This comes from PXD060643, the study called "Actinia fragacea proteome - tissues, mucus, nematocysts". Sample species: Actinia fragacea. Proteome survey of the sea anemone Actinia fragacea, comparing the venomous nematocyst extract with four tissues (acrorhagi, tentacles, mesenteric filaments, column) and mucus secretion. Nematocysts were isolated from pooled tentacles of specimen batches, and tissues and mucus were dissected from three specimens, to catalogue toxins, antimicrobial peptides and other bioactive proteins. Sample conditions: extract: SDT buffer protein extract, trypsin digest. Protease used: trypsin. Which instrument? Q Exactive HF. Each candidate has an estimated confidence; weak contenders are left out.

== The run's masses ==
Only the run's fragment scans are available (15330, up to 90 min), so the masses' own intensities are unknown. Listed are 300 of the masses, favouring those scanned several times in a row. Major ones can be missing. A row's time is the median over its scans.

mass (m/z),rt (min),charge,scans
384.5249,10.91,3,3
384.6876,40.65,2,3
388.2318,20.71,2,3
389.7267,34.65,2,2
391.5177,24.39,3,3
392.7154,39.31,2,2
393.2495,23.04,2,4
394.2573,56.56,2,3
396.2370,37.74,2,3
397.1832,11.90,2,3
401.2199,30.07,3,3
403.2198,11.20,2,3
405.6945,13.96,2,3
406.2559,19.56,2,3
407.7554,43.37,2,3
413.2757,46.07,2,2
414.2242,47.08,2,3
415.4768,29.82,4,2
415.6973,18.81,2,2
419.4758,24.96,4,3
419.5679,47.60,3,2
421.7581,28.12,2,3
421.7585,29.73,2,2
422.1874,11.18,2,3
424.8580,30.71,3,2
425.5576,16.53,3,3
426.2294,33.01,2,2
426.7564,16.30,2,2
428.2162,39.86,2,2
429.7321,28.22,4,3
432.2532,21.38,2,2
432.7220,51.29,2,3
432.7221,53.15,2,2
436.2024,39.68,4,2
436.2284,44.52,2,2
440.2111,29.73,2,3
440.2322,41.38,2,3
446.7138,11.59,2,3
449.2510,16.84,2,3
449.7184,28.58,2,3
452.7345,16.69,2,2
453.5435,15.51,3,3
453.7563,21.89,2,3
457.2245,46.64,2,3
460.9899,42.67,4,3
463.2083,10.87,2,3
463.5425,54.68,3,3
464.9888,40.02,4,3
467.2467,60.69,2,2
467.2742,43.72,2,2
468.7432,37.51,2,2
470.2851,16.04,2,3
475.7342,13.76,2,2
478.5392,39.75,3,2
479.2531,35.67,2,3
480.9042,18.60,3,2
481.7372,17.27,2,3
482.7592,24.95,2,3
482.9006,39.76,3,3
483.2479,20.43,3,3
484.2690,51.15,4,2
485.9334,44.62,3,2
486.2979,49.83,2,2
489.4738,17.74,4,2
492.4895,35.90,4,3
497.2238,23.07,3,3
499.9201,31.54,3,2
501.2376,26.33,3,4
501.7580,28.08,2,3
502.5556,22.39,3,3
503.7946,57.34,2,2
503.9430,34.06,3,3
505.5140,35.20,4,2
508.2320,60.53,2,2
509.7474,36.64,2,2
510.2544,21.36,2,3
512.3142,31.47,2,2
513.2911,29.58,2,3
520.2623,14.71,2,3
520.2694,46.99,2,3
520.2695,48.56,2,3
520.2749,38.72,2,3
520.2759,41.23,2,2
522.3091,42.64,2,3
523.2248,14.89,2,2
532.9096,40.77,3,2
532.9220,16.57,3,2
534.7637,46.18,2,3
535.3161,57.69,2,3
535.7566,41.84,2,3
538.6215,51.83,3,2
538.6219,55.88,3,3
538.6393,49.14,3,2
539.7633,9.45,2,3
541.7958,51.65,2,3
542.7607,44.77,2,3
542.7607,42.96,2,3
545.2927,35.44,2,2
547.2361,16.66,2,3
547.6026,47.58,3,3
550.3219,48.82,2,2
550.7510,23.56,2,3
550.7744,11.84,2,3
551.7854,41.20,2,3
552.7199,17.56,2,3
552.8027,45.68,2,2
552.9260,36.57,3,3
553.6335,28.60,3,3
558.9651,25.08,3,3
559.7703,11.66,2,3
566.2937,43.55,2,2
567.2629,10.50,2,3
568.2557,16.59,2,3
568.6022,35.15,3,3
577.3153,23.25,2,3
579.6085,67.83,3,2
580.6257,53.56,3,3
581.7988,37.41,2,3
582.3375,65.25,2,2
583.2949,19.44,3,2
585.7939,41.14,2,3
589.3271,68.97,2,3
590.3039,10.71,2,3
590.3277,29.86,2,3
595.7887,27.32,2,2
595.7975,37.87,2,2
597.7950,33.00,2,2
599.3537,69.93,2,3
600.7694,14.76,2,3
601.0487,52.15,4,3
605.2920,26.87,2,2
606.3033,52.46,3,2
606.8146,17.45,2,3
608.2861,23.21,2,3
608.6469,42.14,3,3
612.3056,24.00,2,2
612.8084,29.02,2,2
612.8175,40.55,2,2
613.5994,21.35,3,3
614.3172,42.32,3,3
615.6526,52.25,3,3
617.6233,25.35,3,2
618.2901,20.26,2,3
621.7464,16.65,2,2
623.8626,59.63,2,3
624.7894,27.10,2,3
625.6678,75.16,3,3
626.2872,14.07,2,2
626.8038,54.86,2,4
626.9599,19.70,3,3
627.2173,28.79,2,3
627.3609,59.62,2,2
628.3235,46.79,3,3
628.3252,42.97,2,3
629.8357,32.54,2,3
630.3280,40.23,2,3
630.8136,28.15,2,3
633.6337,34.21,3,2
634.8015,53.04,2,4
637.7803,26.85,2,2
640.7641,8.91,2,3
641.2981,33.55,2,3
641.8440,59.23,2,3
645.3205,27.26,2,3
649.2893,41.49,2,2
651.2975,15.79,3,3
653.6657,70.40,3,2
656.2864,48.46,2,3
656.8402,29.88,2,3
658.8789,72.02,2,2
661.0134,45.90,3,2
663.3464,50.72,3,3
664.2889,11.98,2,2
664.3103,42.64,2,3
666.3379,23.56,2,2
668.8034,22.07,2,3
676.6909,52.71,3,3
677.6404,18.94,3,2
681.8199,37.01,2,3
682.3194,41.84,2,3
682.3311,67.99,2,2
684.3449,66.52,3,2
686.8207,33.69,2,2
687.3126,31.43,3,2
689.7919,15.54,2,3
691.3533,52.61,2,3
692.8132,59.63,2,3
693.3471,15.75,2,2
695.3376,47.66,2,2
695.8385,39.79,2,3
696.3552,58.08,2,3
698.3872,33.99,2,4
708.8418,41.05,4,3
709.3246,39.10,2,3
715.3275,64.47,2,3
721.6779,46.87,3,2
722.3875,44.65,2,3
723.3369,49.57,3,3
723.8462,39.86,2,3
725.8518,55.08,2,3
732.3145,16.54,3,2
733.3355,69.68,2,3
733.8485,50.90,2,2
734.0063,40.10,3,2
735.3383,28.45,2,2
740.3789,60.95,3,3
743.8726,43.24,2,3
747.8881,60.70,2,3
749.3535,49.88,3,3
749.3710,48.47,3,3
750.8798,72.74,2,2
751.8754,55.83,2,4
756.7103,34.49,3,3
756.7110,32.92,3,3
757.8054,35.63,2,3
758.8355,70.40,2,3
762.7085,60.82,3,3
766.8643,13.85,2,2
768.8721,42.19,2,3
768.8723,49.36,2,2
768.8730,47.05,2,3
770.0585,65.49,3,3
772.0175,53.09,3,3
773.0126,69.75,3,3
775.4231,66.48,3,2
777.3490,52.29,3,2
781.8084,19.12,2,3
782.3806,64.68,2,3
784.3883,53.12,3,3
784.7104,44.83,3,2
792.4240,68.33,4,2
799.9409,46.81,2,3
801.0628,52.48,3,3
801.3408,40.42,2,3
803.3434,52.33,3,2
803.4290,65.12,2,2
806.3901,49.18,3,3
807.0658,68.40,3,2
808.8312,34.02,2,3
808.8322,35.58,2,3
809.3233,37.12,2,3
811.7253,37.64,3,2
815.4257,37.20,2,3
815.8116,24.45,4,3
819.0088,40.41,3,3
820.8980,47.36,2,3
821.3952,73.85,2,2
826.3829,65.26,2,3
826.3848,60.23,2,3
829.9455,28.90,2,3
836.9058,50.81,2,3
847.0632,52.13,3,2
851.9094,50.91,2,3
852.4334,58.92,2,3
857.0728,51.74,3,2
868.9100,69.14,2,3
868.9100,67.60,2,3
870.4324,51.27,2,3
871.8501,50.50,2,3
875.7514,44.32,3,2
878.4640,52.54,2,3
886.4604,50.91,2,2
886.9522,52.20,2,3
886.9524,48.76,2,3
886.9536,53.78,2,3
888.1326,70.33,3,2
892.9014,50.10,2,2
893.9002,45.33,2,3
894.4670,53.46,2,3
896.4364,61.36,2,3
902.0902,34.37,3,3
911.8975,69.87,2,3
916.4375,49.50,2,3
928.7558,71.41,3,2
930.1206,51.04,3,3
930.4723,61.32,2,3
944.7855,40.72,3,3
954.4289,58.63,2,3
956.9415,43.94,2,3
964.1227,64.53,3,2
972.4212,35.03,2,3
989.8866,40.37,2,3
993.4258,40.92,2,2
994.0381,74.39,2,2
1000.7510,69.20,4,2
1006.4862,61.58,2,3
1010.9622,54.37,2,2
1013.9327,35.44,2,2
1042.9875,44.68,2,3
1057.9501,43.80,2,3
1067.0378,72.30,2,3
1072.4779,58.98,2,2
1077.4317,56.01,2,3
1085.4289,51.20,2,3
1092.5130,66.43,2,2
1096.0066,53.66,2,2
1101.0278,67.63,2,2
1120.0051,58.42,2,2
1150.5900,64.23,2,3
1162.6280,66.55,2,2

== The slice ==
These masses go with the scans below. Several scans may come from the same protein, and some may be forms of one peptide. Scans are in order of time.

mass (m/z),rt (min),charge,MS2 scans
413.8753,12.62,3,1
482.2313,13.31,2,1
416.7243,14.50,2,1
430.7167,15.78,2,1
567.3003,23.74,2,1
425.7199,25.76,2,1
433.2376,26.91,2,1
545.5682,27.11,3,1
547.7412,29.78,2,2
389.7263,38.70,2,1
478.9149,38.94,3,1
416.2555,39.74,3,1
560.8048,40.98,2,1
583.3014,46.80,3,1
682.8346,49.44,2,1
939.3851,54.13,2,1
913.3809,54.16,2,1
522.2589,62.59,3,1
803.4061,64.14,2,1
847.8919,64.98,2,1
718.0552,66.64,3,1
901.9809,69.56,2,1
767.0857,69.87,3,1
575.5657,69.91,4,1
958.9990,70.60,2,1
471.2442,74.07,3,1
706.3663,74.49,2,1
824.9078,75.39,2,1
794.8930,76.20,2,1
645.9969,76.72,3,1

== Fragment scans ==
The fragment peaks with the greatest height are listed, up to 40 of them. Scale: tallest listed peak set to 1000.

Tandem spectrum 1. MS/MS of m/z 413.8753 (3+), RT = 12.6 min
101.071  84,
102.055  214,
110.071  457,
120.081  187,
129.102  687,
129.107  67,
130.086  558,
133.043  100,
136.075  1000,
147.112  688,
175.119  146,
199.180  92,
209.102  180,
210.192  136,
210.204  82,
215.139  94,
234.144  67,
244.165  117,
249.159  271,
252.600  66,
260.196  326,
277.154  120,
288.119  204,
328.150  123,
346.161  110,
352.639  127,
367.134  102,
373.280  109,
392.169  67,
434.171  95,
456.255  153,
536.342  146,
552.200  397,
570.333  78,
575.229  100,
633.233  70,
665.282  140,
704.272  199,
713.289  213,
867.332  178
Top hit: AHHNDEYIIK [99%]
Source protein: Endothelin-converting enzyme 1-like (LOC116294768, A0A6P8HST7, Actinia tenebrosa)
Fragment ions: [(102.055, "Imm-E"), (110.071, "Imm-H"), (129.102, "y1-18"), (130.086, "y1-17"), (136.075, "Imm-Y"), (147.112, "y1"), (209.102, "b2"), (249.159, "int(YI-28)"), (260.196, "y2"), (277.154, "int(YI)"), (288.119, "b5^2"), (328.150, "b3-18"), (346.161, "b3"), (352.639, "b6^2"), (367.134, "int(HND)"), (373.280, "y3"), (434.171, "b7^2"), (536.342, "y4"), (575.229, "b5"), (704.272, "b6"), (867.332, "b7")]

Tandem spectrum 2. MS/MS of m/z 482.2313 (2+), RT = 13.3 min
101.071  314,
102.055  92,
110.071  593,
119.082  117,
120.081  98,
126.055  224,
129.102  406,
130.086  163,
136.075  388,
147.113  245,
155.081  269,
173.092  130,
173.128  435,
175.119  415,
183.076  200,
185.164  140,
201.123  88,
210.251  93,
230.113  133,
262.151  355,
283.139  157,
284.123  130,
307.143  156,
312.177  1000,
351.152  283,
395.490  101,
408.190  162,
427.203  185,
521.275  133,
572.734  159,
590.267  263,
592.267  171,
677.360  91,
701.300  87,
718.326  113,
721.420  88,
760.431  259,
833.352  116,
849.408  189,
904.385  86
Top hit: NGDGVITC[+57.0215]K [90%]
Source protein: Uncharacterized protein LOC116308758 (LOC116308758, A0A6P8JFL0, Actinia tenebrosa)
Fragment ions: [(129.102, "y1-18"), (130.086, "y1-17"), (147.113, "y1"), (307.143, "y2"), (408.190, "y3"), (521.275, "y4"), (677.360, "y6"), (849.408, "y8")]

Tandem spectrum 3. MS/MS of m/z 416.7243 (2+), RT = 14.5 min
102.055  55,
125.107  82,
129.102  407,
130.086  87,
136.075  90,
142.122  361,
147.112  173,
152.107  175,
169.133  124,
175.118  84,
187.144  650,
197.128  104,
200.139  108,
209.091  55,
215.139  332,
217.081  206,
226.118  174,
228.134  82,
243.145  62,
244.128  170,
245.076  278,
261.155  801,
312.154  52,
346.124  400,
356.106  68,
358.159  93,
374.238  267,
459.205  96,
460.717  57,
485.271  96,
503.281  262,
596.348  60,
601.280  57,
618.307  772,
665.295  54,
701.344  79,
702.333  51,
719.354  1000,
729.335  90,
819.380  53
Top hit: LTDEINK [98%]
Source protein: Endothelin-converting enzyme 1-like (LOC116294768, A0A6P8HST7, Actinia tenebrosa)
Fragment ions: [(102.055, "Imm-E"), (129.102, "y1-18"), (130.086, "y1-17"), (147.112, "y1"), (187.144, "a2"), (197.128, "b2-18"), (200.139, "int(IN-28)"), (215.139, "b2"), (217.081, "int(TD)"), (228.134, "int(IN)"), (243.145, "y2-18"), (244.128, "y2-17"), (245.076, "int(DE)"), (261.155, "y2"), (312.154, "b3-18"), (346.124, "int(TDE)"), (358.159, "int(DEI)"), (374.238, "y3"), (459.205, "b4"), (485.271, "y4-18"), (503.281, "y4"), (601.280, "y5-17"), (618.307, "y5"), (701.344, "y6-18"), (702.333, "y6-17"), (719.354, "y6")]

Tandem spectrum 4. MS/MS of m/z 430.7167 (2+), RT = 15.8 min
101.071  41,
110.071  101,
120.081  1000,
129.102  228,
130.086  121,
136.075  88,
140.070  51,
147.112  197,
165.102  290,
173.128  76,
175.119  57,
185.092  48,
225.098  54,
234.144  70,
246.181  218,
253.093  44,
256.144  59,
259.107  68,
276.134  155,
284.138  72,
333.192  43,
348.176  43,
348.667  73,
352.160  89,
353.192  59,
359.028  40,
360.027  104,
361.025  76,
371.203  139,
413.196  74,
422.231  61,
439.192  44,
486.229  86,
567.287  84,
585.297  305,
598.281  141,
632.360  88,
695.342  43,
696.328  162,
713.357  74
Top hit: FQVDHSK [99%]
Source protein: Mammalian ependymin-related protein 1-like (LOC116299581, A0A6P8I695, Actinia tenebrosa)
Fragment ions: [(101.071, "Imm-Q"), (110.071, "Imm-H"), (120.081, "Imm-F"), (129.102, "y1-18"), (130.086, "y1-17"), (147.112, "y1"), (225.098, "int(HS)"), (234.144, "y2"), (253.093, "int(DH)"), (259.107, "b2-17"), (276.134, "b2"), (348.176, "y6-18^2"), (348.667, "y6-17^2"), (352.160, "int(VDH)"), (353.192, "y3-18"), (371.203, "y3"), (439.192, "int(VDHS)"), (486.229, "y4"), (567.287, "y5-18"), (585.297, "y5"), (695.342, "y6-18"), (696.328, "y6-17"), (713.357, "y6")]

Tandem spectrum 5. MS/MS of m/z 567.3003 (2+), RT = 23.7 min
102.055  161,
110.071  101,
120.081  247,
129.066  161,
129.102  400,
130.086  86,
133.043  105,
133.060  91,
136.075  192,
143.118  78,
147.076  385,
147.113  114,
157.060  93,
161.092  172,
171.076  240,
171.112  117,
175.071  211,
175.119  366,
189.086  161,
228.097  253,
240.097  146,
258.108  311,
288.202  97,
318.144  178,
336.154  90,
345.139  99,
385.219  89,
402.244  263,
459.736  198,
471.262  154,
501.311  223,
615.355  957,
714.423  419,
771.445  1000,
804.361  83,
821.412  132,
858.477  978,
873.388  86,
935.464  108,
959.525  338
Top hit: SSTSGVNVNLR [99%]
Source protein: Hemicentin-1-like (LOC116297261, A0A6P8I0R0, Actinia tenebrosa)
Fragment ions: [(147.076, "a2"), (157.060, "b2-18"), (161.092, "int(ST-28)"), (171.076, "int(ST-18)"), (175.071, "b2"), (175.119, "y1"), (189.086, "int(ST)"), (258.108, "b3-18"), (288.202, "y2"), (345.139, "b4-18"), (385.219, "y3-17"), (402.244, "y3"), (471.262, "y9-18^2"), (501.311, "y4"), (615.355, "y5"), (714.423, "y6"), (771.445, "y7"), (858.477, "y8"), (959.525, "y9")]

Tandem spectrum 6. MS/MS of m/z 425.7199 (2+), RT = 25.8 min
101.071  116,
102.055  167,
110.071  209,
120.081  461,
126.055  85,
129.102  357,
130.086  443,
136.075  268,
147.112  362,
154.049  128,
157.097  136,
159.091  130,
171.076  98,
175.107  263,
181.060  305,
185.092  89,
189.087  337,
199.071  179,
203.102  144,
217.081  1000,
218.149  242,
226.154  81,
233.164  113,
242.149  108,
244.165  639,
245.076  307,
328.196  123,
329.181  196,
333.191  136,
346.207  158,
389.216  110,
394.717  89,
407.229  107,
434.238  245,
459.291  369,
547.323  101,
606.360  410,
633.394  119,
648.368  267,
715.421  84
Top hit: DEFLQAK [99%]
Source protein: Uncharacterized protein LOC116308758 (LOC116308758, A0A6P8JFL0, Actinia tenebrosa)
Fragment ions: [(101.071, "Imm-Q"), (102.055, "Imm-E"), (120.081, "Imm-F"), (129.102, "y1-18"), (130.086, "y1-17"), (147.112, "y1"), (217.081, "a2"), (218.149, "y2"), (242.149, "int(LQ)"), (245.076, "b2"), (328.196, "y3-18"), (329.181, "y3-17"), (346.207, "y3"), (389.216, "int(FLQ)"), (459.291, "y4"), (606.360, "y5")]

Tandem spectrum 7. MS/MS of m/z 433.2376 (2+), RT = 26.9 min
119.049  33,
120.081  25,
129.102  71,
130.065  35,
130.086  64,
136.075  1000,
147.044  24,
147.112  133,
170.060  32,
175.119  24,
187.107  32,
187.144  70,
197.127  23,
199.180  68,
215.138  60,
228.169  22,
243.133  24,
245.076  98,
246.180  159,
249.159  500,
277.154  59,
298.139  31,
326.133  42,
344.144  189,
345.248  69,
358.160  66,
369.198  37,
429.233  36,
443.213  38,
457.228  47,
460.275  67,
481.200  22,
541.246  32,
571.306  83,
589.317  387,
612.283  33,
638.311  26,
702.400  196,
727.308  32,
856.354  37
Top hit: YIEDVVK [99%]
Source protein: Endothelin-converting enzyme 1-like (LOC116294768, A0A6P8HST7, Actinia tenebrosa)
Fragment ions: [(129.102, "y1-18"), (130.086, "y1-17"), (136.075, "Imm-Y"), (147.112, "y1"), (215.138, "int(IE-28)"), (228.169, "y2-18"), (243.133, "int(IE)"), (245.076, "int(ED)"), (246.180, "y2"), (249.159, "a2"), (277.154, "b2"), (326.133, "int(EDV-18)"), (344.144, "int(EDV)"), (345.248, "y3"), (358.160, "int(IED)"), (443.213, "int(EDVV)"), (457.228, "int(IEDV)"), (460.275, "y4"), (571.306, "y5-18"), (589.317, "y5"), (702.400, "y6")]

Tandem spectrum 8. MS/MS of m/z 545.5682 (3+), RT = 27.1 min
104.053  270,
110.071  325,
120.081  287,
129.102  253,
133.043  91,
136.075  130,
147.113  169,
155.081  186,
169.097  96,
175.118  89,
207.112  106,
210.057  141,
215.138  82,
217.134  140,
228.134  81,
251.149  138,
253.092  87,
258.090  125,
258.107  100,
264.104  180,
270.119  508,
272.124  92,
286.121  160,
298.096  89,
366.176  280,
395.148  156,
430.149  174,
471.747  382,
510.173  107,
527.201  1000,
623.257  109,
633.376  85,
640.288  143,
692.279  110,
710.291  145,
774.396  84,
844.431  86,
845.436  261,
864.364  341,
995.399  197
Top hit: no confident match

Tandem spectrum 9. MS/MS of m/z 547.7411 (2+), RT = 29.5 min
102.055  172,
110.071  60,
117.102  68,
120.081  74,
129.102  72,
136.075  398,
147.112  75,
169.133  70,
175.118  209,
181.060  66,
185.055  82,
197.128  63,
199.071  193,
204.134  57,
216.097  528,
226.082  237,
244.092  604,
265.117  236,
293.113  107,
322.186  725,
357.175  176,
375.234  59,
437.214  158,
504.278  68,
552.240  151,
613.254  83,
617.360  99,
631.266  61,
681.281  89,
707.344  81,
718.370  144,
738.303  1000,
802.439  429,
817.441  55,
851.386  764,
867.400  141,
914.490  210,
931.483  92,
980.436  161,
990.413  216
Top hit: NELGEDDFR [99%]
Source protein: Hemicentin-1-like (LOC116297261, A0A6P8I0R0, Actinia tenebrosa)
Fragment ions: [(102.055, "Imm-E"), (120.081, "Imm-F"), (175.118, "y1"), (216.097, "a2"), (226.082, "b2-18"), (244.092, "b2"), (322.186, "y2"), (357.175, "b3"), (437.214, "y3"), (552.240, "y4"), (681.281, "y5"), (738.303, "y6"), (851.386, "y7"), (980.436, "y8")]

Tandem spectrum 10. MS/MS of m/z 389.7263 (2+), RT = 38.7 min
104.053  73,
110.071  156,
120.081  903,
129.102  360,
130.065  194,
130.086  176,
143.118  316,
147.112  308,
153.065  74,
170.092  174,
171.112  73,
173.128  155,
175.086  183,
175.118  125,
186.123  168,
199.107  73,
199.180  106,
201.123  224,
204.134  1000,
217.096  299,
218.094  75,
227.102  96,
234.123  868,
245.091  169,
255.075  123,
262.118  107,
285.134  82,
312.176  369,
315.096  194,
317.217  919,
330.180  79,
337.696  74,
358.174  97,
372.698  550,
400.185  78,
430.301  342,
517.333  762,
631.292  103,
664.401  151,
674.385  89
Top hit: NFSILGK [99%]
Source protein: Mammalian ependymin-related protein 1-like (LOC116299581, A0A6P8I695, Actinia tenebrosa)
Fragment ions: [(120.081, "Imm-F"), (129.102, "y1-18"), (130.086, "y1-17"), (143.118, "int(LG-28)"), (147.112, "y1"), (171.112, "int(LG)"), (173.128, "int(SI-28)"), (186.123, "y2-18"), (201.123, "int(SI)"), (204.134, "y2"), (234.123, "a2"), (245.091, "b2-17"), (262.118, "b2"), (317.217, "y3"), (430.301, "y4"), (517.333, "y5"), (664.401, "y6")]

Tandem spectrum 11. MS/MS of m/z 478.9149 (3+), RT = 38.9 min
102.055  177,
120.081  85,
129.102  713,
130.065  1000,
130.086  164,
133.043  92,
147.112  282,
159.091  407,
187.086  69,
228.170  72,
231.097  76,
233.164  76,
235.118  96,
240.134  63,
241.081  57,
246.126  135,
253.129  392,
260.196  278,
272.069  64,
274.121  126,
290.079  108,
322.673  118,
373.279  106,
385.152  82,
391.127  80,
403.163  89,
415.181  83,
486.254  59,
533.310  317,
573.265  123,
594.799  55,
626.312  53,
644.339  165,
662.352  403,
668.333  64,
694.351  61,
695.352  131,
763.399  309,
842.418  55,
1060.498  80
Top hit: VKEEWTEC[+57.0215]ILK [99%]
Source protein: Hemicentin-1-like (LOC116297261, A0A6P8I0R0, Actinia tenebrosa)
Fragment ions: [(102.055, "Imm-E"), (129.102, "y1-18"), (130.086, "y1-17"), (133.043, "Imm-C(cam)"), (147.112, "y1"), (159.091, "Imm-W"), (228.170, "b2"), (231.097, "int(TE)"), (235.118, "b4-17^2"), (246.126, "int(C[+57.0215]I-28)"), (260.196, "y2"), (272.069, "int(EC[+57.0215]-18)"), (274.121, "int(C[+57.0215]I)"), (290.079, "int(EC[+57.0215])"), (322.673, "y5-18^2"), (373.279, "y3"), (385.152, "int(EC[+57.0215]I-18)"), (391.127, "int(TEC[+57.0215])"), (403.163, "int(EC[+57.0215]I)"), (486.254, "b4"), (533.310, "y4"), (573.265, "int(KEEW)"), (644.339, "y5-18"), (662.352, "y5"), (668.333, "y10^2"), (763.399, "y6")]

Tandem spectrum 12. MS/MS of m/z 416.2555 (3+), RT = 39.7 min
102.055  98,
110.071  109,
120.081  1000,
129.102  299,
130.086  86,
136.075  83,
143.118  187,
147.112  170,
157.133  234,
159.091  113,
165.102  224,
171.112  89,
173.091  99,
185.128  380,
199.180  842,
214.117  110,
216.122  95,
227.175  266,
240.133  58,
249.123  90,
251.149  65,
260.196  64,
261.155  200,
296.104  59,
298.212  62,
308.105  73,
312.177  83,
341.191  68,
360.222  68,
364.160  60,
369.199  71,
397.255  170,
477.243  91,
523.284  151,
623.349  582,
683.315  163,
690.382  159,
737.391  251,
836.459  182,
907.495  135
Top hit: LILAVNPEHLK [99%]
Source protein: monoamine oxidase (LOC116294613, A0A6P8HP11, Actinia tenebrosa)
Fragment ions: [(102.055, "Imm-E"), (110.071, "Imm-H"), (129.102, "y1-18"), (130.086, "y1-17"), (143.118, "int(AV-28)"), (147.112, "y1"), (157.133, "int(LA-28)"), (171.112, "int(AV)"), (185.128, "int(LA)"), (199.180, "a2"), (214.117, "int(VN)"), (227.175, "b2"), (251.149, "int(HL)"), (260.196, "y2"), (298.212, "int(ILA)"), (312.177, "y5^2"), (364.160, "int(PEH)"), (369.199, "y6^2"), (397.255, "y3"), (477.243, "int(PEHL)"), (623.349, "y5"), (737.391, "y6"), (836.459, "y7"), (907.495, "y8")]

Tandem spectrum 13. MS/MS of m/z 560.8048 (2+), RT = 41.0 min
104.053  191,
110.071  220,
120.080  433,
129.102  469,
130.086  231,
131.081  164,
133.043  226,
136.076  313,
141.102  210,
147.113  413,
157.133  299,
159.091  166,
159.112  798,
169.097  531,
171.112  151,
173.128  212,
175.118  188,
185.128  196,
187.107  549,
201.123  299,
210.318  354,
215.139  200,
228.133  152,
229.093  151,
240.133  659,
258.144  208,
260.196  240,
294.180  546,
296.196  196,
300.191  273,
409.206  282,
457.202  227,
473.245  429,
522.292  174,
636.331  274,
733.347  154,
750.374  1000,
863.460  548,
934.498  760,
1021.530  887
Top hit: VSALNNIDFK [99%]
Source protein: Hemicentin-1-like (LOC116297261, A0A6P8I0R0, Actinia tenebrosa)
Fragment ions: [(120.080, "Imm-F"), (129.102, "y1-18"), (130.086, "y1-17"), (147.113, "y1"), (157.133, "int(AL-28)"), (159.112, "a2"), (169.097, "b2-18"), (185.128, "int(AL)"), (187.107, "b2"), (228.133, "int(LN)"), (229.093, "int(NN)"), (240.133, "b3-18"), (258.144, "b3"), (294.180, "y2"), (409.206, "y3"), (457.202, "int(NNID)"), (522.292, "y4"), (636.331, "y5"), (733.347, "y6-17"), (750.374, "y6"), (863.460, "y7"), (934.498, "y8"), (1021.530, "y9")]

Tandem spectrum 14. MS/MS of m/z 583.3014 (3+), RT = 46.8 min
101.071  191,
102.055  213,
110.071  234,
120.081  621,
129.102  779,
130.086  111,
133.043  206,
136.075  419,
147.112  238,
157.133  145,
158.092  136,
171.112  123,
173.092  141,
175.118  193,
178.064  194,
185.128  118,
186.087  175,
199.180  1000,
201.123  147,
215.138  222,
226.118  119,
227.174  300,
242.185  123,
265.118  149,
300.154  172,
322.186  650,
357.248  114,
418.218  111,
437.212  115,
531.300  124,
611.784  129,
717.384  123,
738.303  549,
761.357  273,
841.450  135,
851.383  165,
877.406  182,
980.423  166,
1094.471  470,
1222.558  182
Relative to scan 9, this peptide measures about 653.41 Da heavier. The peaks in common include that scan's y1, y2, y3, y6, y7 and y8.
Top hit: IIGEIKNELGEDDFR [99%]
Source protein: Hemicentin-1-like (LOC116297261, A0A6P8I0R0, Actinia tenebrosa)
Fragment ions: [(102.055, "Imm-E"), (120.081, "Imm-F"), (158.092, "y1-17"), (171.112, "int(IG)"), (175.118, "y1"), (199.180, "a2"), (227.174, "b2"), (242.185, "int(IK)"), (300.154, "int(IGE)"), (322.186, "y2"), (437.212, "y3"), (611.784, "y10^2"), (738.303, "y6"), (761.357, "y13^2"), (851.383, "y7"), (980.423, "y8"), (1094.471, "y9"), (1222.558, "y10")]

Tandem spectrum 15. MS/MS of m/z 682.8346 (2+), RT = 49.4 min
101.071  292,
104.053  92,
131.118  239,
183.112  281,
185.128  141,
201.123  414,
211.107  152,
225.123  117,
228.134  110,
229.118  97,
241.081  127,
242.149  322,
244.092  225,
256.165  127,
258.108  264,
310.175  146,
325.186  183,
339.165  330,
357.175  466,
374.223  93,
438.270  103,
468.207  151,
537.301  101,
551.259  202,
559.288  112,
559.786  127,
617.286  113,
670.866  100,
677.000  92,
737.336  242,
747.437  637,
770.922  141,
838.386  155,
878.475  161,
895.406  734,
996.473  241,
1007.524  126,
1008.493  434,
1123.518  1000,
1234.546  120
Top hit: IQDLGTWSMTGR [99%]
Source protein: Endothelin-converting enzyme 1-like (LOC116294768, A0A6P8HST7, Actinia tenebrosa)
Fragment ions: [(101.071, "Imm-Q"), (104.053, "Imm-M"), (201.123, "int(DL-28)"), (225.123, "b2-17"), (229.118, "int(DL)"), (242.149, "b2"), (244.092, "int(QD)"), (339.165, "b3-18"), (357.175, "b3"), (551.259, "y5"), (617.286, "y11-18^2"), (737.336, "y6"), (838.386, "y7"), (895.406, "y8"), (1008.493, "y9"), (1123.518, "y10"), (1234.546, "y11-17")]

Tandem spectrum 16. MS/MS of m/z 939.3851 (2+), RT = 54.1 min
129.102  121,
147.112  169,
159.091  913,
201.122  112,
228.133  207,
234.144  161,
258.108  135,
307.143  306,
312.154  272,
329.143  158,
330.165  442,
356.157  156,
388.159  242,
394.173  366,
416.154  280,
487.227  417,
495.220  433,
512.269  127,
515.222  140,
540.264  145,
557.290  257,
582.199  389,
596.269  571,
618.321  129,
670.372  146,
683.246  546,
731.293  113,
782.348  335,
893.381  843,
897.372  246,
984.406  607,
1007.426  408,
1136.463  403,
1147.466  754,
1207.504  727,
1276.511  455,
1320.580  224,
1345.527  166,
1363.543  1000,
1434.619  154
Top hit: VDGGWSEYSDWTTC[+57.0215]SK [99%]
Source protein: Hemicentin-1-like (LOC116297261, A0A6P8I0R0, Actinia tenebrosa)
Fragment ions: [(129.102, "y1-18"), (147.112, "y1"), (159.091, "Imm-W"), (234.144, "y2"), (329.143, "b4"), (388.159, "int(GGWS)"), (394.173, "y3"), (416.154, "int(DGGW)"), (487.227, "a5"), (495.220, "y4"), (515.222, "b5"), (596.269, "y5"), (731.293, "b7"), (782.348, "y6"), (897.372, "y7"), (984.406, "y8"), (1147.466, "y9"), (1276.511, "y10"), (1345.527, "y11-18"), (1363.543, "y11")]

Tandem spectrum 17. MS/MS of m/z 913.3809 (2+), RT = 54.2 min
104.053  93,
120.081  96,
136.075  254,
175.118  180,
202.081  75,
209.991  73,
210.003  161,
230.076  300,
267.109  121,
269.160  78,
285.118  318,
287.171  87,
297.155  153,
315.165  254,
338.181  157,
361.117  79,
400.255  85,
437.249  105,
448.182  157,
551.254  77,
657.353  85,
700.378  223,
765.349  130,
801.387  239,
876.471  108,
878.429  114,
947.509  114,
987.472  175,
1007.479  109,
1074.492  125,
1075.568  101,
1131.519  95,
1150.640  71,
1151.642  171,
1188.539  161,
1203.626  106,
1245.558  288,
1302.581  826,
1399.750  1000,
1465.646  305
Top hit: GDGMYGGGGSWSNYVYR [99%]
Source protein: Hemicentin-1-like (LOC116297261, A0A6P8I0R0, Actinia tenebrosa)
Fragment ions: [(104.053, "Imm-M"), (136.075, "Imm-Y"), (175.118, "y1"), (202.081, "a3"), (230.076, "b3"), (338.181, "y2"), (361.117, "b4"), (437.249, "y3"), (801.387, "y6"), (987.472, "y7"), (1074.492, "y8"), (1131.519, "y9"), (1188.539, "y10"), (1245.558, "y11"), (1302.581, "y12"), (1465.646, "y13")]

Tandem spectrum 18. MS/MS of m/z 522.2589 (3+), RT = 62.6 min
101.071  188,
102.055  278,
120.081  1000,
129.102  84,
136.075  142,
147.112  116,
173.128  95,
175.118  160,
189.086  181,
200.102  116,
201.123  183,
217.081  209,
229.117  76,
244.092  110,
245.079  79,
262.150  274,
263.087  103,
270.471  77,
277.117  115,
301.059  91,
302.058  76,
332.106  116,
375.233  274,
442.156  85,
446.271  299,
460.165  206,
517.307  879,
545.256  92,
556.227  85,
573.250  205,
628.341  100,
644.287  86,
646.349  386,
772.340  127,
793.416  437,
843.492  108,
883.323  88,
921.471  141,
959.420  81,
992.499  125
Top hit: SEDQLAQFEAAISR [99%]
Source protein: Hemicentin-1-like (LOC116297261, A0A6P8I0R0, Actinia tenebrosa)
Fragment ions: [(101.071, "Imm-Q"), (102.055, "Imm-E"), (120.081, "Imm-F"), (173.128, "int(IS-28)"), (175.118, "y1"), (189.086, "a2"), (200.102, "int(AQ)"), (201.123, "int(IS)"), (217.081, "b2"), (244.092, "int(DQ)"), (262.150, "y2"), (277.117, "int(FE)"), (332.106, "b3"), (375.233, "y3"), (442.156, "b4-18"), (446.271, "y4"), (460.165, "b4"), (517.307, "y5"), (545.256, "a5"), (556.227, "b5-17"), (573.250, "b5"), (628.341, "y6-18"), (644.287, "b6"), (646.349, "y6"), (772.340, "b7"), (793.416, "y7"), (921.471, "y8")]

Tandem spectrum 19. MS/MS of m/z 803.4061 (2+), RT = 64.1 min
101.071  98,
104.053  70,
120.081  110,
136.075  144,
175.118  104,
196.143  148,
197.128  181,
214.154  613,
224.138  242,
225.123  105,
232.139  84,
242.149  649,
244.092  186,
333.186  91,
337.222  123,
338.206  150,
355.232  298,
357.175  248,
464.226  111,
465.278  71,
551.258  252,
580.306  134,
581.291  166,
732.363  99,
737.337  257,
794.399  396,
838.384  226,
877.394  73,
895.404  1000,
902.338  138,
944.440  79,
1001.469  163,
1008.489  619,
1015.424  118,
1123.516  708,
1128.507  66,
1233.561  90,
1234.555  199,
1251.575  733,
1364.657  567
Against scan 15, the neutral mass is about 241.14 Da heavier. Shared peaks include scan 15's y5, y6, y7, y8, y9 and y10.
Top hit: QLIQDLGTWSMTGR [99%]
Source protein: Endothelin-converting enzyme 1-like (LOC116294768, A0A6P8HST7, Actinia tenebrosa)
Fragment ions: [(101.071, "a1"), (104.053, "Imm-M"), (175.118, "y1"), (214.154, "a2"), (224.138, "b2-18"), (225.123, "b2-17"), (232.139, "y2"), (242.149, "b2"), (244.092, "int(QD)"), (333.186, "y3"), (337.222, "b3-18"), (338.206, "b3-17"), (355.232, "b3"), (357.175, "int(IQD)"), (464.226, "y4"), (465.278, "b4-18"), (551.258, "y5"), (580.306, "b5-18"), (581.291, "b5-17"), (737.337, "y6"), (794.399, "precursor-18^2"), (838.384, "y7"), (877.394, "y8-18"), (895.404, "y8"), (1008.489, "y9"), (1123.516, "y10"), (1233.561, "y11-18"), (1234.555, "y11-17"), (1251.575, "y11"), (1364.657, "y12")]
Likely co-fragmented peptide: NMHGDSPYLIMFGPDIC[+57.0215]GPGTK (3+), giving y7 732.363, b8 902.338, y9 944.440, y10 1001.469, b9 1015.424, b10 1128.507

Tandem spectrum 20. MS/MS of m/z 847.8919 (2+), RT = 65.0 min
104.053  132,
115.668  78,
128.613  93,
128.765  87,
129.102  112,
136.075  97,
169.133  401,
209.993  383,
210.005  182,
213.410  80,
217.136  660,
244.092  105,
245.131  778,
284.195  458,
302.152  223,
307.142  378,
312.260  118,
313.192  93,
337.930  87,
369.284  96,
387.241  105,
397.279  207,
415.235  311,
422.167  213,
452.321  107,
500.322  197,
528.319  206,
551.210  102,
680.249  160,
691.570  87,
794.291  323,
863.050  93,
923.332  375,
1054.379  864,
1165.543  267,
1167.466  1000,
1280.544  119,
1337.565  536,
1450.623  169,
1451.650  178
Top hit: LMLGILMENEEDC[+57.0215]K [99%]
Source protein: Hemicentin-1-like (LOC116297261, A0A6P8I0R0, Actinia tenebrosa)
Fragment ions: [(104.053, "Imm-M"), (129.102, "y1-18"), (217.136, "a2"), (244.092, "int(EN)"), (245.131, "b2"), (284.195, "int(LGI)"), (302.152, "int(MLG)"), (307.142, "y2"), (387.241, "a4"), (397.279, "int(LGIL)"), (415.235, "b4"), (422.167, "y3"), (500.322, "a5"), (528.319, "b5"), (551.210, "y4"), (680.249, "y5"), (794.291, "y6"), (923.332, "y7"), (1054.379, "y8"), (1167.466, "y9"), (1280.544, "y10"), (1337.565, "y11")]

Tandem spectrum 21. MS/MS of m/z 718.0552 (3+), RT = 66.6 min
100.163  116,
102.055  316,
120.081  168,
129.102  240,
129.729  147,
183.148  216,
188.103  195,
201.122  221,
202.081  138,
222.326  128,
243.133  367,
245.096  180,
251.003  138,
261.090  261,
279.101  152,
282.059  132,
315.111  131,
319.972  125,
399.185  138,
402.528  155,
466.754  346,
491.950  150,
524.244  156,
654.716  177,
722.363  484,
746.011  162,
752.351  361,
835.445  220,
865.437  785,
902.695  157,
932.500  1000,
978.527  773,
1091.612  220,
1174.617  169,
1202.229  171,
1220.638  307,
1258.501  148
Top hit: none found

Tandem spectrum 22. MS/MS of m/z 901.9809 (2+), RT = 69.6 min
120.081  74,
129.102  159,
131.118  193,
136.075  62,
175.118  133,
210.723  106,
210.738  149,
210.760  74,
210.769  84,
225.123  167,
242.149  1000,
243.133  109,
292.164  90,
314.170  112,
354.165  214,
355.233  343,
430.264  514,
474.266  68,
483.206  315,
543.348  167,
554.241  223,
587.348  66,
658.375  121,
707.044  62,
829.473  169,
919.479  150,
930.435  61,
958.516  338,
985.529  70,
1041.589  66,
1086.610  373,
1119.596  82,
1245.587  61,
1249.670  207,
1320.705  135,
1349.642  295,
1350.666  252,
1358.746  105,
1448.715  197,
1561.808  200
Top hit: IQLVDDTVNFDLPSVK [99%]
Source protein: Hemicentin-1-like (LOC116297261, A0A6P8I0R0, Actinia tenebrosa)
Fragment ions: [(120.081, "Imm-F"), (129.102, "y1-18"), (225.123, "b2-17"), (242.149, "b2"), (355.233, "b3"), (430.264, "y4"), (543.348, "y5"), (658.375, "y6"), (919.479, "y8"), (1119.596, "y10"), (1349.642, "y12"), (1448.715, "y13"), (1561.808, "y14")]

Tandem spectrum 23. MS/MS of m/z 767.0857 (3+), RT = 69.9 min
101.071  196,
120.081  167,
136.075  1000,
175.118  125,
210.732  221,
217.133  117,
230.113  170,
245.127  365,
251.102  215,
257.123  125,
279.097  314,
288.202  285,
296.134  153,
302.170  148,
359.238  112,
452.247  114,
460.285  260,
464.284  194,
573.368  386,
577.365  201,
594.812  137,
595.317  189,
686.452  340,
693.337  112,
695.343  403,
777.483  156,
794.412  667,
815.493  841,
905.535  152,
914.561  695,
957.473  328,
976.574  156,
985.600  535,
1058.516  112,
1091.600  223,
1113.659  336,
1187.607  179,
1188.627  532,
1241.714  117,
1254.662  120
Top hit: TGHLSQAVYTQQAVEILTALR [99%]
Source protein: Protein LZIC-like (LOC116291430, A0A6P8HHN3, Actinia tenebrosa)
Fragment ions: [(101.071, "Imm-Q"), (136.075, "Imm-Y"), (175.118, "y1"), (230.113, "int(TQ)"), (257.123, "int(QQ)"), (288.202, "y2"), (296.134, "b3"), (359.238, "y3"), (460.285, "y4"), (573.368, "y5"), (686.452, "y6"), (693.337, "b13^2"), (695.343, "b7"), (794.412, "b8"), (815.493, "y7"), (914.561, "y8"), (957.473, "b9"), (985.600, "y9"), (1058.516, "b10"), (1113.659, "y10"), (1241.714, "y11")]

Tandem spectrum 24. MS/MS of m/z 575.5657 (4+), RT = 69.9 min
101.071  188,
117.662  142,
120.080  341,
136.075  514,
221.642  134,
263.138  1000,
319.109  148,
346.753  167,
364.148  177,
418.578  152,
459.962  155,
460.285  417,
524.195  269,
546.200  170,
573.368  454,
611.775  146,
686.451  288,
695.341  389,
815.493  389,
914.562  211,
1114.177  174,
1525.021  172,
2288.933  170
Same neutral mass as scan 23, in a different charge state and at about the same time. The peaks in common include scan 23's b7, y4, y5, y6, y7 and y8.
Top hit: TGHLSQAVYTQQAVEILTALR [90%]
Source protein: Protein LZIC-like (LOC116291430, A0A6P8HHN3, Actinia tenebrosa)
Fragment ions: [(101.071, "Imm-Q"), (136.075, "Imm-Y"), (221.642, "y4-18^2"), (263.138, "int(VY)"), (460.285, "y4"), (573.368, "y5"), (686.451, "y6"), (695.341, "b7"), (815.493, "y7"), (914.562, "y8")]

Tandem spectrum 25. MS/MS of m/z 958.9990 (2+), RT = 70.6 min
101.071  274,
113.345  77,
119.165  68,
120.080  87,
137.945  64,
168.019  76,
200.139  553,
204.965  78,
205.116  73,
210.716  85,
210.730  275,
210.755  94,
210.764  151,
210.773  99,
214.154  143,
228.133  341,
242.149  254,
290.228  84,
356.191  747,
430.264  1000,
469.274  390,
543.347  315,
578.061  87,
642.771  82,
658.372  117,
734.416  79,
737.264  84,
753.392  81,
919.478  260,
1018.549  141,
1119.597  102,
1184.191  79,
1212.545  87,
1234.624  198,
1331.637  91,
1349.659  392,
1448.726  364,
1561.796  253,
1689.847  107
Compared with scan 22, the neutral mass is about 114.04 Da heavier. Shared peaks include scan 22's y4, y5, y6, y8, y10, y12, y13 and y14. Shifted by that mass: that scan's b2 to 356.191 (b3 here), b3 to 469.274 (b4 here).
Top hit: NIQLVDDTVNFDLPSVK [99%]
Source protein: Hemicentin-1-like (LOC116297261, A0A6P8I0R0, Actinia tenebrosa)
Fragment ions: [(101.071, "Imm-Q"), (120.080, "Imm-F"), (200.139, "a2"), (214.154, "int(IQ-28)"), (228.133, "b2"), (242.149, "int(IQ)"), (356.191, "b3"), (430.264, "y4"), (469.274, "b4"), (543.347, "y5"), (658.372, "y6"), (919.478, "y8"), (1018.549, "y9"), (1119.597, "y10"), (1234.624, "y11"), (1331.637, "y12-18"), (1349.659, "y12"), (1448.726, "y13"), (1561.796, "y14"), (1689.847, "y15")]

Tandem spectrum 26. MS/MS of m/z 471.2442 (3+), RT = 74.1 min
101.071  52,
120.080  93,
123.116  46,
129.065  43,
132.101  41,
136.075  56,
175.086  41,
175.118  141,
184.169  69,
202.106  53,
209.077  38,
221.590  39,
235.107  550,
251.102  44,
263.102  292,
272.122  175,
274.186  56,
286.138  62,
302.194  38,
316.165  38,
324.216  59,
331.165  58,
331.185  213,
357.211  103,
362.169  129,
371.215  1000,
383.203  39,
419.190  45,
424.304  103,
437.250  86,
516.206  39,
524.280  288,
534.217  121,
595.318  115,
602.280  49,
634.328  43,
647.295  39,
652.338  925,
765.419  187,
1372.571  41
Top hit: DFVGDIIGASYVR [99%]
Source protein: Endothelin-converting enzyme 1-like (LOC116294768, A0A6P8HST7, Actinia tenebrosa)
Fragment ions: [(101.071, "int(GA-28)"), (120.080, "Imm-F"), (129.065, "int(GA)"), (136.075, "Imm-Y"), (175.118, "y1"), (235.107, "a2"), (251.102, "int(SY)"), (263.102, "b2"), (272.122, "int(VGD)"), (274.186, "y2"), (286.138, "int(GDI)"), (362.169, "b3"), (419.190, "b4"), (437.250, "y3"), (516.206, "b5-18"), (524.280, "y4"), (534.217, "b5"), (595.318, "y5"), (634.328, "y6-18"), (647.295, "b6"), (652.338, "y6"), (765.419, "y7")]

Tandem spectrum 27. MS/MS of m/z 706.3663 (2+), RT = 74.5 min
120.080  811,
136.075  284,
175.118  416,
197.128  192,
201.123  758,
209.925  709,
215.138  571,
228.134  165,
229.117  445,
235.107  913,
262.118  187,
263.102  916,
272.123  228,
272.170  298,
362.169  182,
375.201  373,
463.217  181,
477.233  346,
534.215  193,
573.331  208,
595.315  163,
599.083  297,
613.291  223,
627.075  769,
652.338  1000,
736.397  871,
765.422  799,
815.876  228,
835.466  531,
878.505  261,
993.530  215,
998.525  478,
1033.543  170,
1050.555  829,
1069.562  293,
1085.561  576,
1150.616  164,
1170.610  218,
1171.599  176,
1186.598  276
Same neutral mass as scan 26, at another charge and at about the same time. Shared peaks include that scan's b2, b3, b5, y1, y5, y6 and y7.
Top hit: DFVGDIIGASYVR [99%]
Source protein: Endothelin-converting enzyme 1-like (LOC116294768, A0A6P8HST7, Actinia tenebrosa)
Fragment ions: [(120.080, "Imm-F"), (136.075, "Imm-Y"), (175.118, "y1"), (201.123, "int(DI-28)"), (229.117, "int(DI)"), (235.107, "a2"), (263.102, "b2"), (272.123, "int(VGD)"), (362.169, "b3"), (534.215, "b5"), (595.315, "y5"), (652.338, "y6"), (765.422, "y7"), (878.505, "y8"), (993.530, "y9"), (1050.555, "y10")]

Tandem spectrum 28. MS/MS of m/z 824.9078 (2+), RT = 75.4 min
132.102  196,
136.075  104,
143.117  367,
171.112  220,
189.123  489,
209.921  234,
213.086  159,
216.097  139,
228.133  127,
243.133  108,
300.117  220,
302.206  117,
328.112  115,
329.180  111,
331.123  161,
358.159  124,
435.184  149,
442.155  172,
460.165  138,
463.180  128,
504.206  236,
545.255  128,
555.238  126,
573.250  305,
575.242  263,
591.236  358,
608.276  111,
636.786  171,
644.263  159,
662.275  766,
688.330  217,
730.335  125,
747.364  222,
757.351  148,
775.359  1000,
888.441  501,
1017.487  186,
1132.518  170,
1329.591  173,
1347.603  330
Top hit: SPDYQAIIEDTGGIGL [99%]
Source protein: Hemicentin-1-like (LOC116297261, A0A6P8I0R0, Actinia tenebrosa)
Fragment ions: [(132.102, "y1"), (136.075, "Imm-Y"), (171.112, "y2-18"), (189.123, "y2"), (213.086, "int(PD)"), (216.097, "int(TGG)"), (228.133, "int(GGI)"), (243.133, "int(IE)"), (300.117, "b3"), (302.206, "y3"), (329.180, "int(TGGI)"), (331.123, "int(DTGG)"), (358.159, "int(IED)"), (435.184, "a4"), (463.180, "b4"), (504.206, "int(PDYQ)"), (575.242, "int(PDYQA)"), (591.236, "b5"), (644.263, "b6-18"), (662.275, "b6"), (688.330, "int(PDYQAI)"), (747.364, "a7"), (757.351, "b7-18"), (775.359, "b7"), (888.441, "b8"), (1017.487, "b9"), (1132.518, "b10"), (1329.591, "b13-18"), (1347.603, "b13")]

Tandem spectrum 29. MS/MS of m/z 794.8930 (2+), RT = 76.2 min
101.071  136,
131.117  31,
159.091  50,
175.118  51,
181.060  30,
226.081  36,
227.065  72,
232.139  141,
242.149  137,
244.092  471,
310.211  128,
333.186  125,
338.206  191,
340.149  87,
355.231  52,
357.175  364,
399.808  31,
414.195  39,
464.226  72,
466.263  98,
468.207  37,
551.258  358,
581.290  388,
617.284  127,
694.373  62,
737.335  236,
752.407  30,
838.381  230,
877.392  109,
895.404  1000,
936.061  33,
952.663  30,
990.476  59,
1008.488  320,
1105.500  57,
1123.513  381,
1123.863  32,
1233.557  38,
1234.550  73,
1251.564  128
Relative to scan 19, the neutral mass is about 17.03 Da lighter. Recurring here: scan 19's y4, y5, y6, y7, y8, y9, y10 and y11. Moved by the same mass: that scan's b3 to 338.206.
Top hit: [-17.0265]-QLIQDLGTWSMTGR [99%]
Source protein: Endothelin-converting enzyme 1-like (LOC116294768, A0A6P8HST7, Actinia tenebrosa)
Fragment ions: [(101.071, "Imm-Q"), (159.091, "Imm-W"), (175.118, "y1"), (232.139, "y2"), (242.149, "int(IQ)"), (244.092, "int(QD)"), (310.211, "a3"), (333.186, "y3"), (338.206, "b3"), (355.231, "int(LIQ)"), (357.175, "int(IQD)"), (414.195, "int(QDLG)"), (464.226, "y4"), (466.263, "b4"), (551.258, "y5"), (581.290, "b5"), (617.284, "y11-18^2"), (694.373, "b6"), (737.335, "y6"), (838.381, "y7"), (877.392, "y8-18"), (895.404, "y8"), (990.476, "y9-18"), (1008.488, "y9"), (1105.500, "y10-18"), (1123.513, "y10"), (1233.557, "y11-18"), (1234.550, "y11-17"), (1251.564, "y11")]

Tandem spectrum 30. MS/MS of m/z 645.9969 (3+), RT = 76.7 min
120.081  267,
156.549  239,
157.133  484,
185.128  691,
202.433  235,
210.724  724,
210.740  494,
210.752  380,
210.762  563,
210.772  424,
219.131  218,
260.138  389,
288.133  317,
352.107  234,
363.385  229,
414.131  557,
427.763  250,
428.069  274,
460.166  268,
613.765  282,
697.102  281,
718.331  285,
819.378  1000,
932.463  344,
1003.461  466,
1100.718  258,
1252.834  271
Top hit: ALVDFVDMILTDQDVNK [90%]
Source protein: Multiple coagulation factor deficiency protein 2 homolog (LOC116306440, A0A6P8IYW4, Actinia tenebrosa)
Fragment ions: [(120.081, "Imm-F"), (157.133, "a2"), (185.128, "b2"), (460.166, "int(TDQD)"), (718.331, "y6"), (819.378, "y7"), (932.463, "y8")]

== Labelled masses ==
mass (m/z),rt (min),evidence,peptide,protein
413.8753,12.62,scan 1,AHHNDEYIIK,Endothelin-converting enzyme 1-like (A0A6P8HST7)
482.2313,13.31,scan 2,NGDGVITC[+57.0215]K,Uncharacterized protein LOC116308758 (A0A6P8JFL0)
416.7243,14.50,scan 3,LTDEINK,Endothelin-converting enzyme 1-like (A0A6P8HST7)
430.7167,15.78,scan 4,FQVDHSK,Mammalian ependymin-related protein 1-like (A0A6P8I695)
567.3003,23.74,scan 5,SSTSGVNVNLR,Hemicentin-1-like (A0A6P8I0R0)
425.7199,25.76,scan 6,DEFLQAK,Uncharacterized protein LOC116308758 (A0A6P8JFL0)
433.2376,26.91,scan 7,YIEDVVK,Endothelin-converting enzyme 1-like (A0A6P8HST7)
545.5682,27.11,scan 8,unknown,-
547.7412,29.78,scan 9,NELGEDDFR,Hemicentin-1-like (A0A6P8I0R0)
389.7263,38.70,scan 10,NFSILGK,Mammalian ependymin-related protein 1-like (A0A6P8I695)
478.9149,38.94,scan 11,VKEEWTEC[+57.0215]ILK,Hemicentin-1-like (A0A6P8I0R0)
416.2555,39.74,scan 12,LILAVNPEHLK,monoamine oxidase (A0A6P8HP11)
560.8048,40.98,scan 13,VSALNNIDFK,Hemicentin-1-like (A0A6P8I0R0)
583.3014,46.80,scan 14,IIGEIKNELGEDDFR,Hemicentin-1-like (A0A6P8I0R0)
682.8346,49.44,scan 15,IQDLGTWSMTGR,Endothelin-converting enzyme 1-like (A0A6P8HST7)
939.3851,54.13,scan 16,VDGGWSEYSDWTTC[+57.0215]SK,Hemicentin-1-like (A0A6P8I0R0)
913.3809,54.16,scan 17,GDGMYGGGGSWSNYVYR,Hemicentin-1-like (A0A6P8I0R0)
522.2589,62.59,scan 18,SEDQLAQFEAAISR,Hemicentin-1-like (A0A6P8I0R0)
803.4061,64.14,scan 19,QLIQDLGTWSMTGR,Endothelin-converting enzyme 1-like (A0A6P8HST7)
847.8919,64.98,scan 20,LMLGILMENEEDC[+57.0215]K,Hemicentin-1-like (A0A6P8I0R0)
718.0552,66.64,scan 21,unknown,-
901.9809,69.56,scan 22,IQLVDDTVNFDLPSVK,Hemicentin-1-like (A0A6P8I0R0)
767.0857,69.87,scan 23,TGHLSQAVYTQQAVEILTALR,Protein LZIC-like (A0A6P8HHN3)
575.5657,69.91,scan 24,TGHLSQAVYTQQAVEILTALR,Protein LZIC-like (A0A6P8HHN3)
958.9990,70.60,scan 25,NIQLVDDTVNFDLPSVK,Hemicentin-1-like (A0A6P8I0R0)
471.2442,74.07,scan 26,DFVGDIIGASYVR,Endothelin-converting enzyme 1-like (A0A6P8HST7)
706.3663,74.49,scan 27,DFVGDIIGASYVR,Endothelin-converting enzyme 1-like (A0A6P8HST7)
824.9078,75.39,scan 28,SPDYQAIIEDTGGIGL,Hemicentin-1-like (A0A6P8I0R0)
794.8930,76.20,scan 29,[-17.0265]-QLIQDLGTWSMTGR,Endothelin-converting enzyme 1-like (A0A6P8HST7)
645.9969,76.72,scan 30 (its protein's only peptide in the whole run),ALVDFVDMILTDQDVNK,Multiple coagulation factor deficiency protein 2 homolog (A0A6P8IYW4) (rests on one peptide)

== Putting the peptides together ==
- Scans 1, 3, 7, 15, 19, 26, 27 and 29: 6 peptides of Endothelin-converting enzyme 1-like (LOC116294768, A0A6P8HST7, Actinia tenebrosa). These scans cover residues 105-111, 159-172, 207-216, 241-247 and 395-407 of its 736 residues.
- Scans 2 and 6: 2 peptides of Uncharacterized protein LOC116308758 (LOC116308758, A0A6P8JFL0, Actinia tenebrosa). These scans cover residues 126-141 of its 151 residues.
- Scans 4 and 10: 2 peptides of Mammalian ependymin-related protein 1-like (LOC116299581, A0A6P8I695, Actinia tenebrosa). These scans cover residues 33-46 of its 209 residues.
- Scans 5, 9, 11, 13, 14, 16, 17, 18, 20, 22, 25 and 28: 12 peptides of Hemicentin-1-like (LOC116297261, A0A6P8I0R0, Actinia tenebrosa). These scans cover residues 101-128, 169-184, 527-540, 546-560, 623-636, 713-728, 852-861, 917-933 and 1001-1011 of its 1064 residues.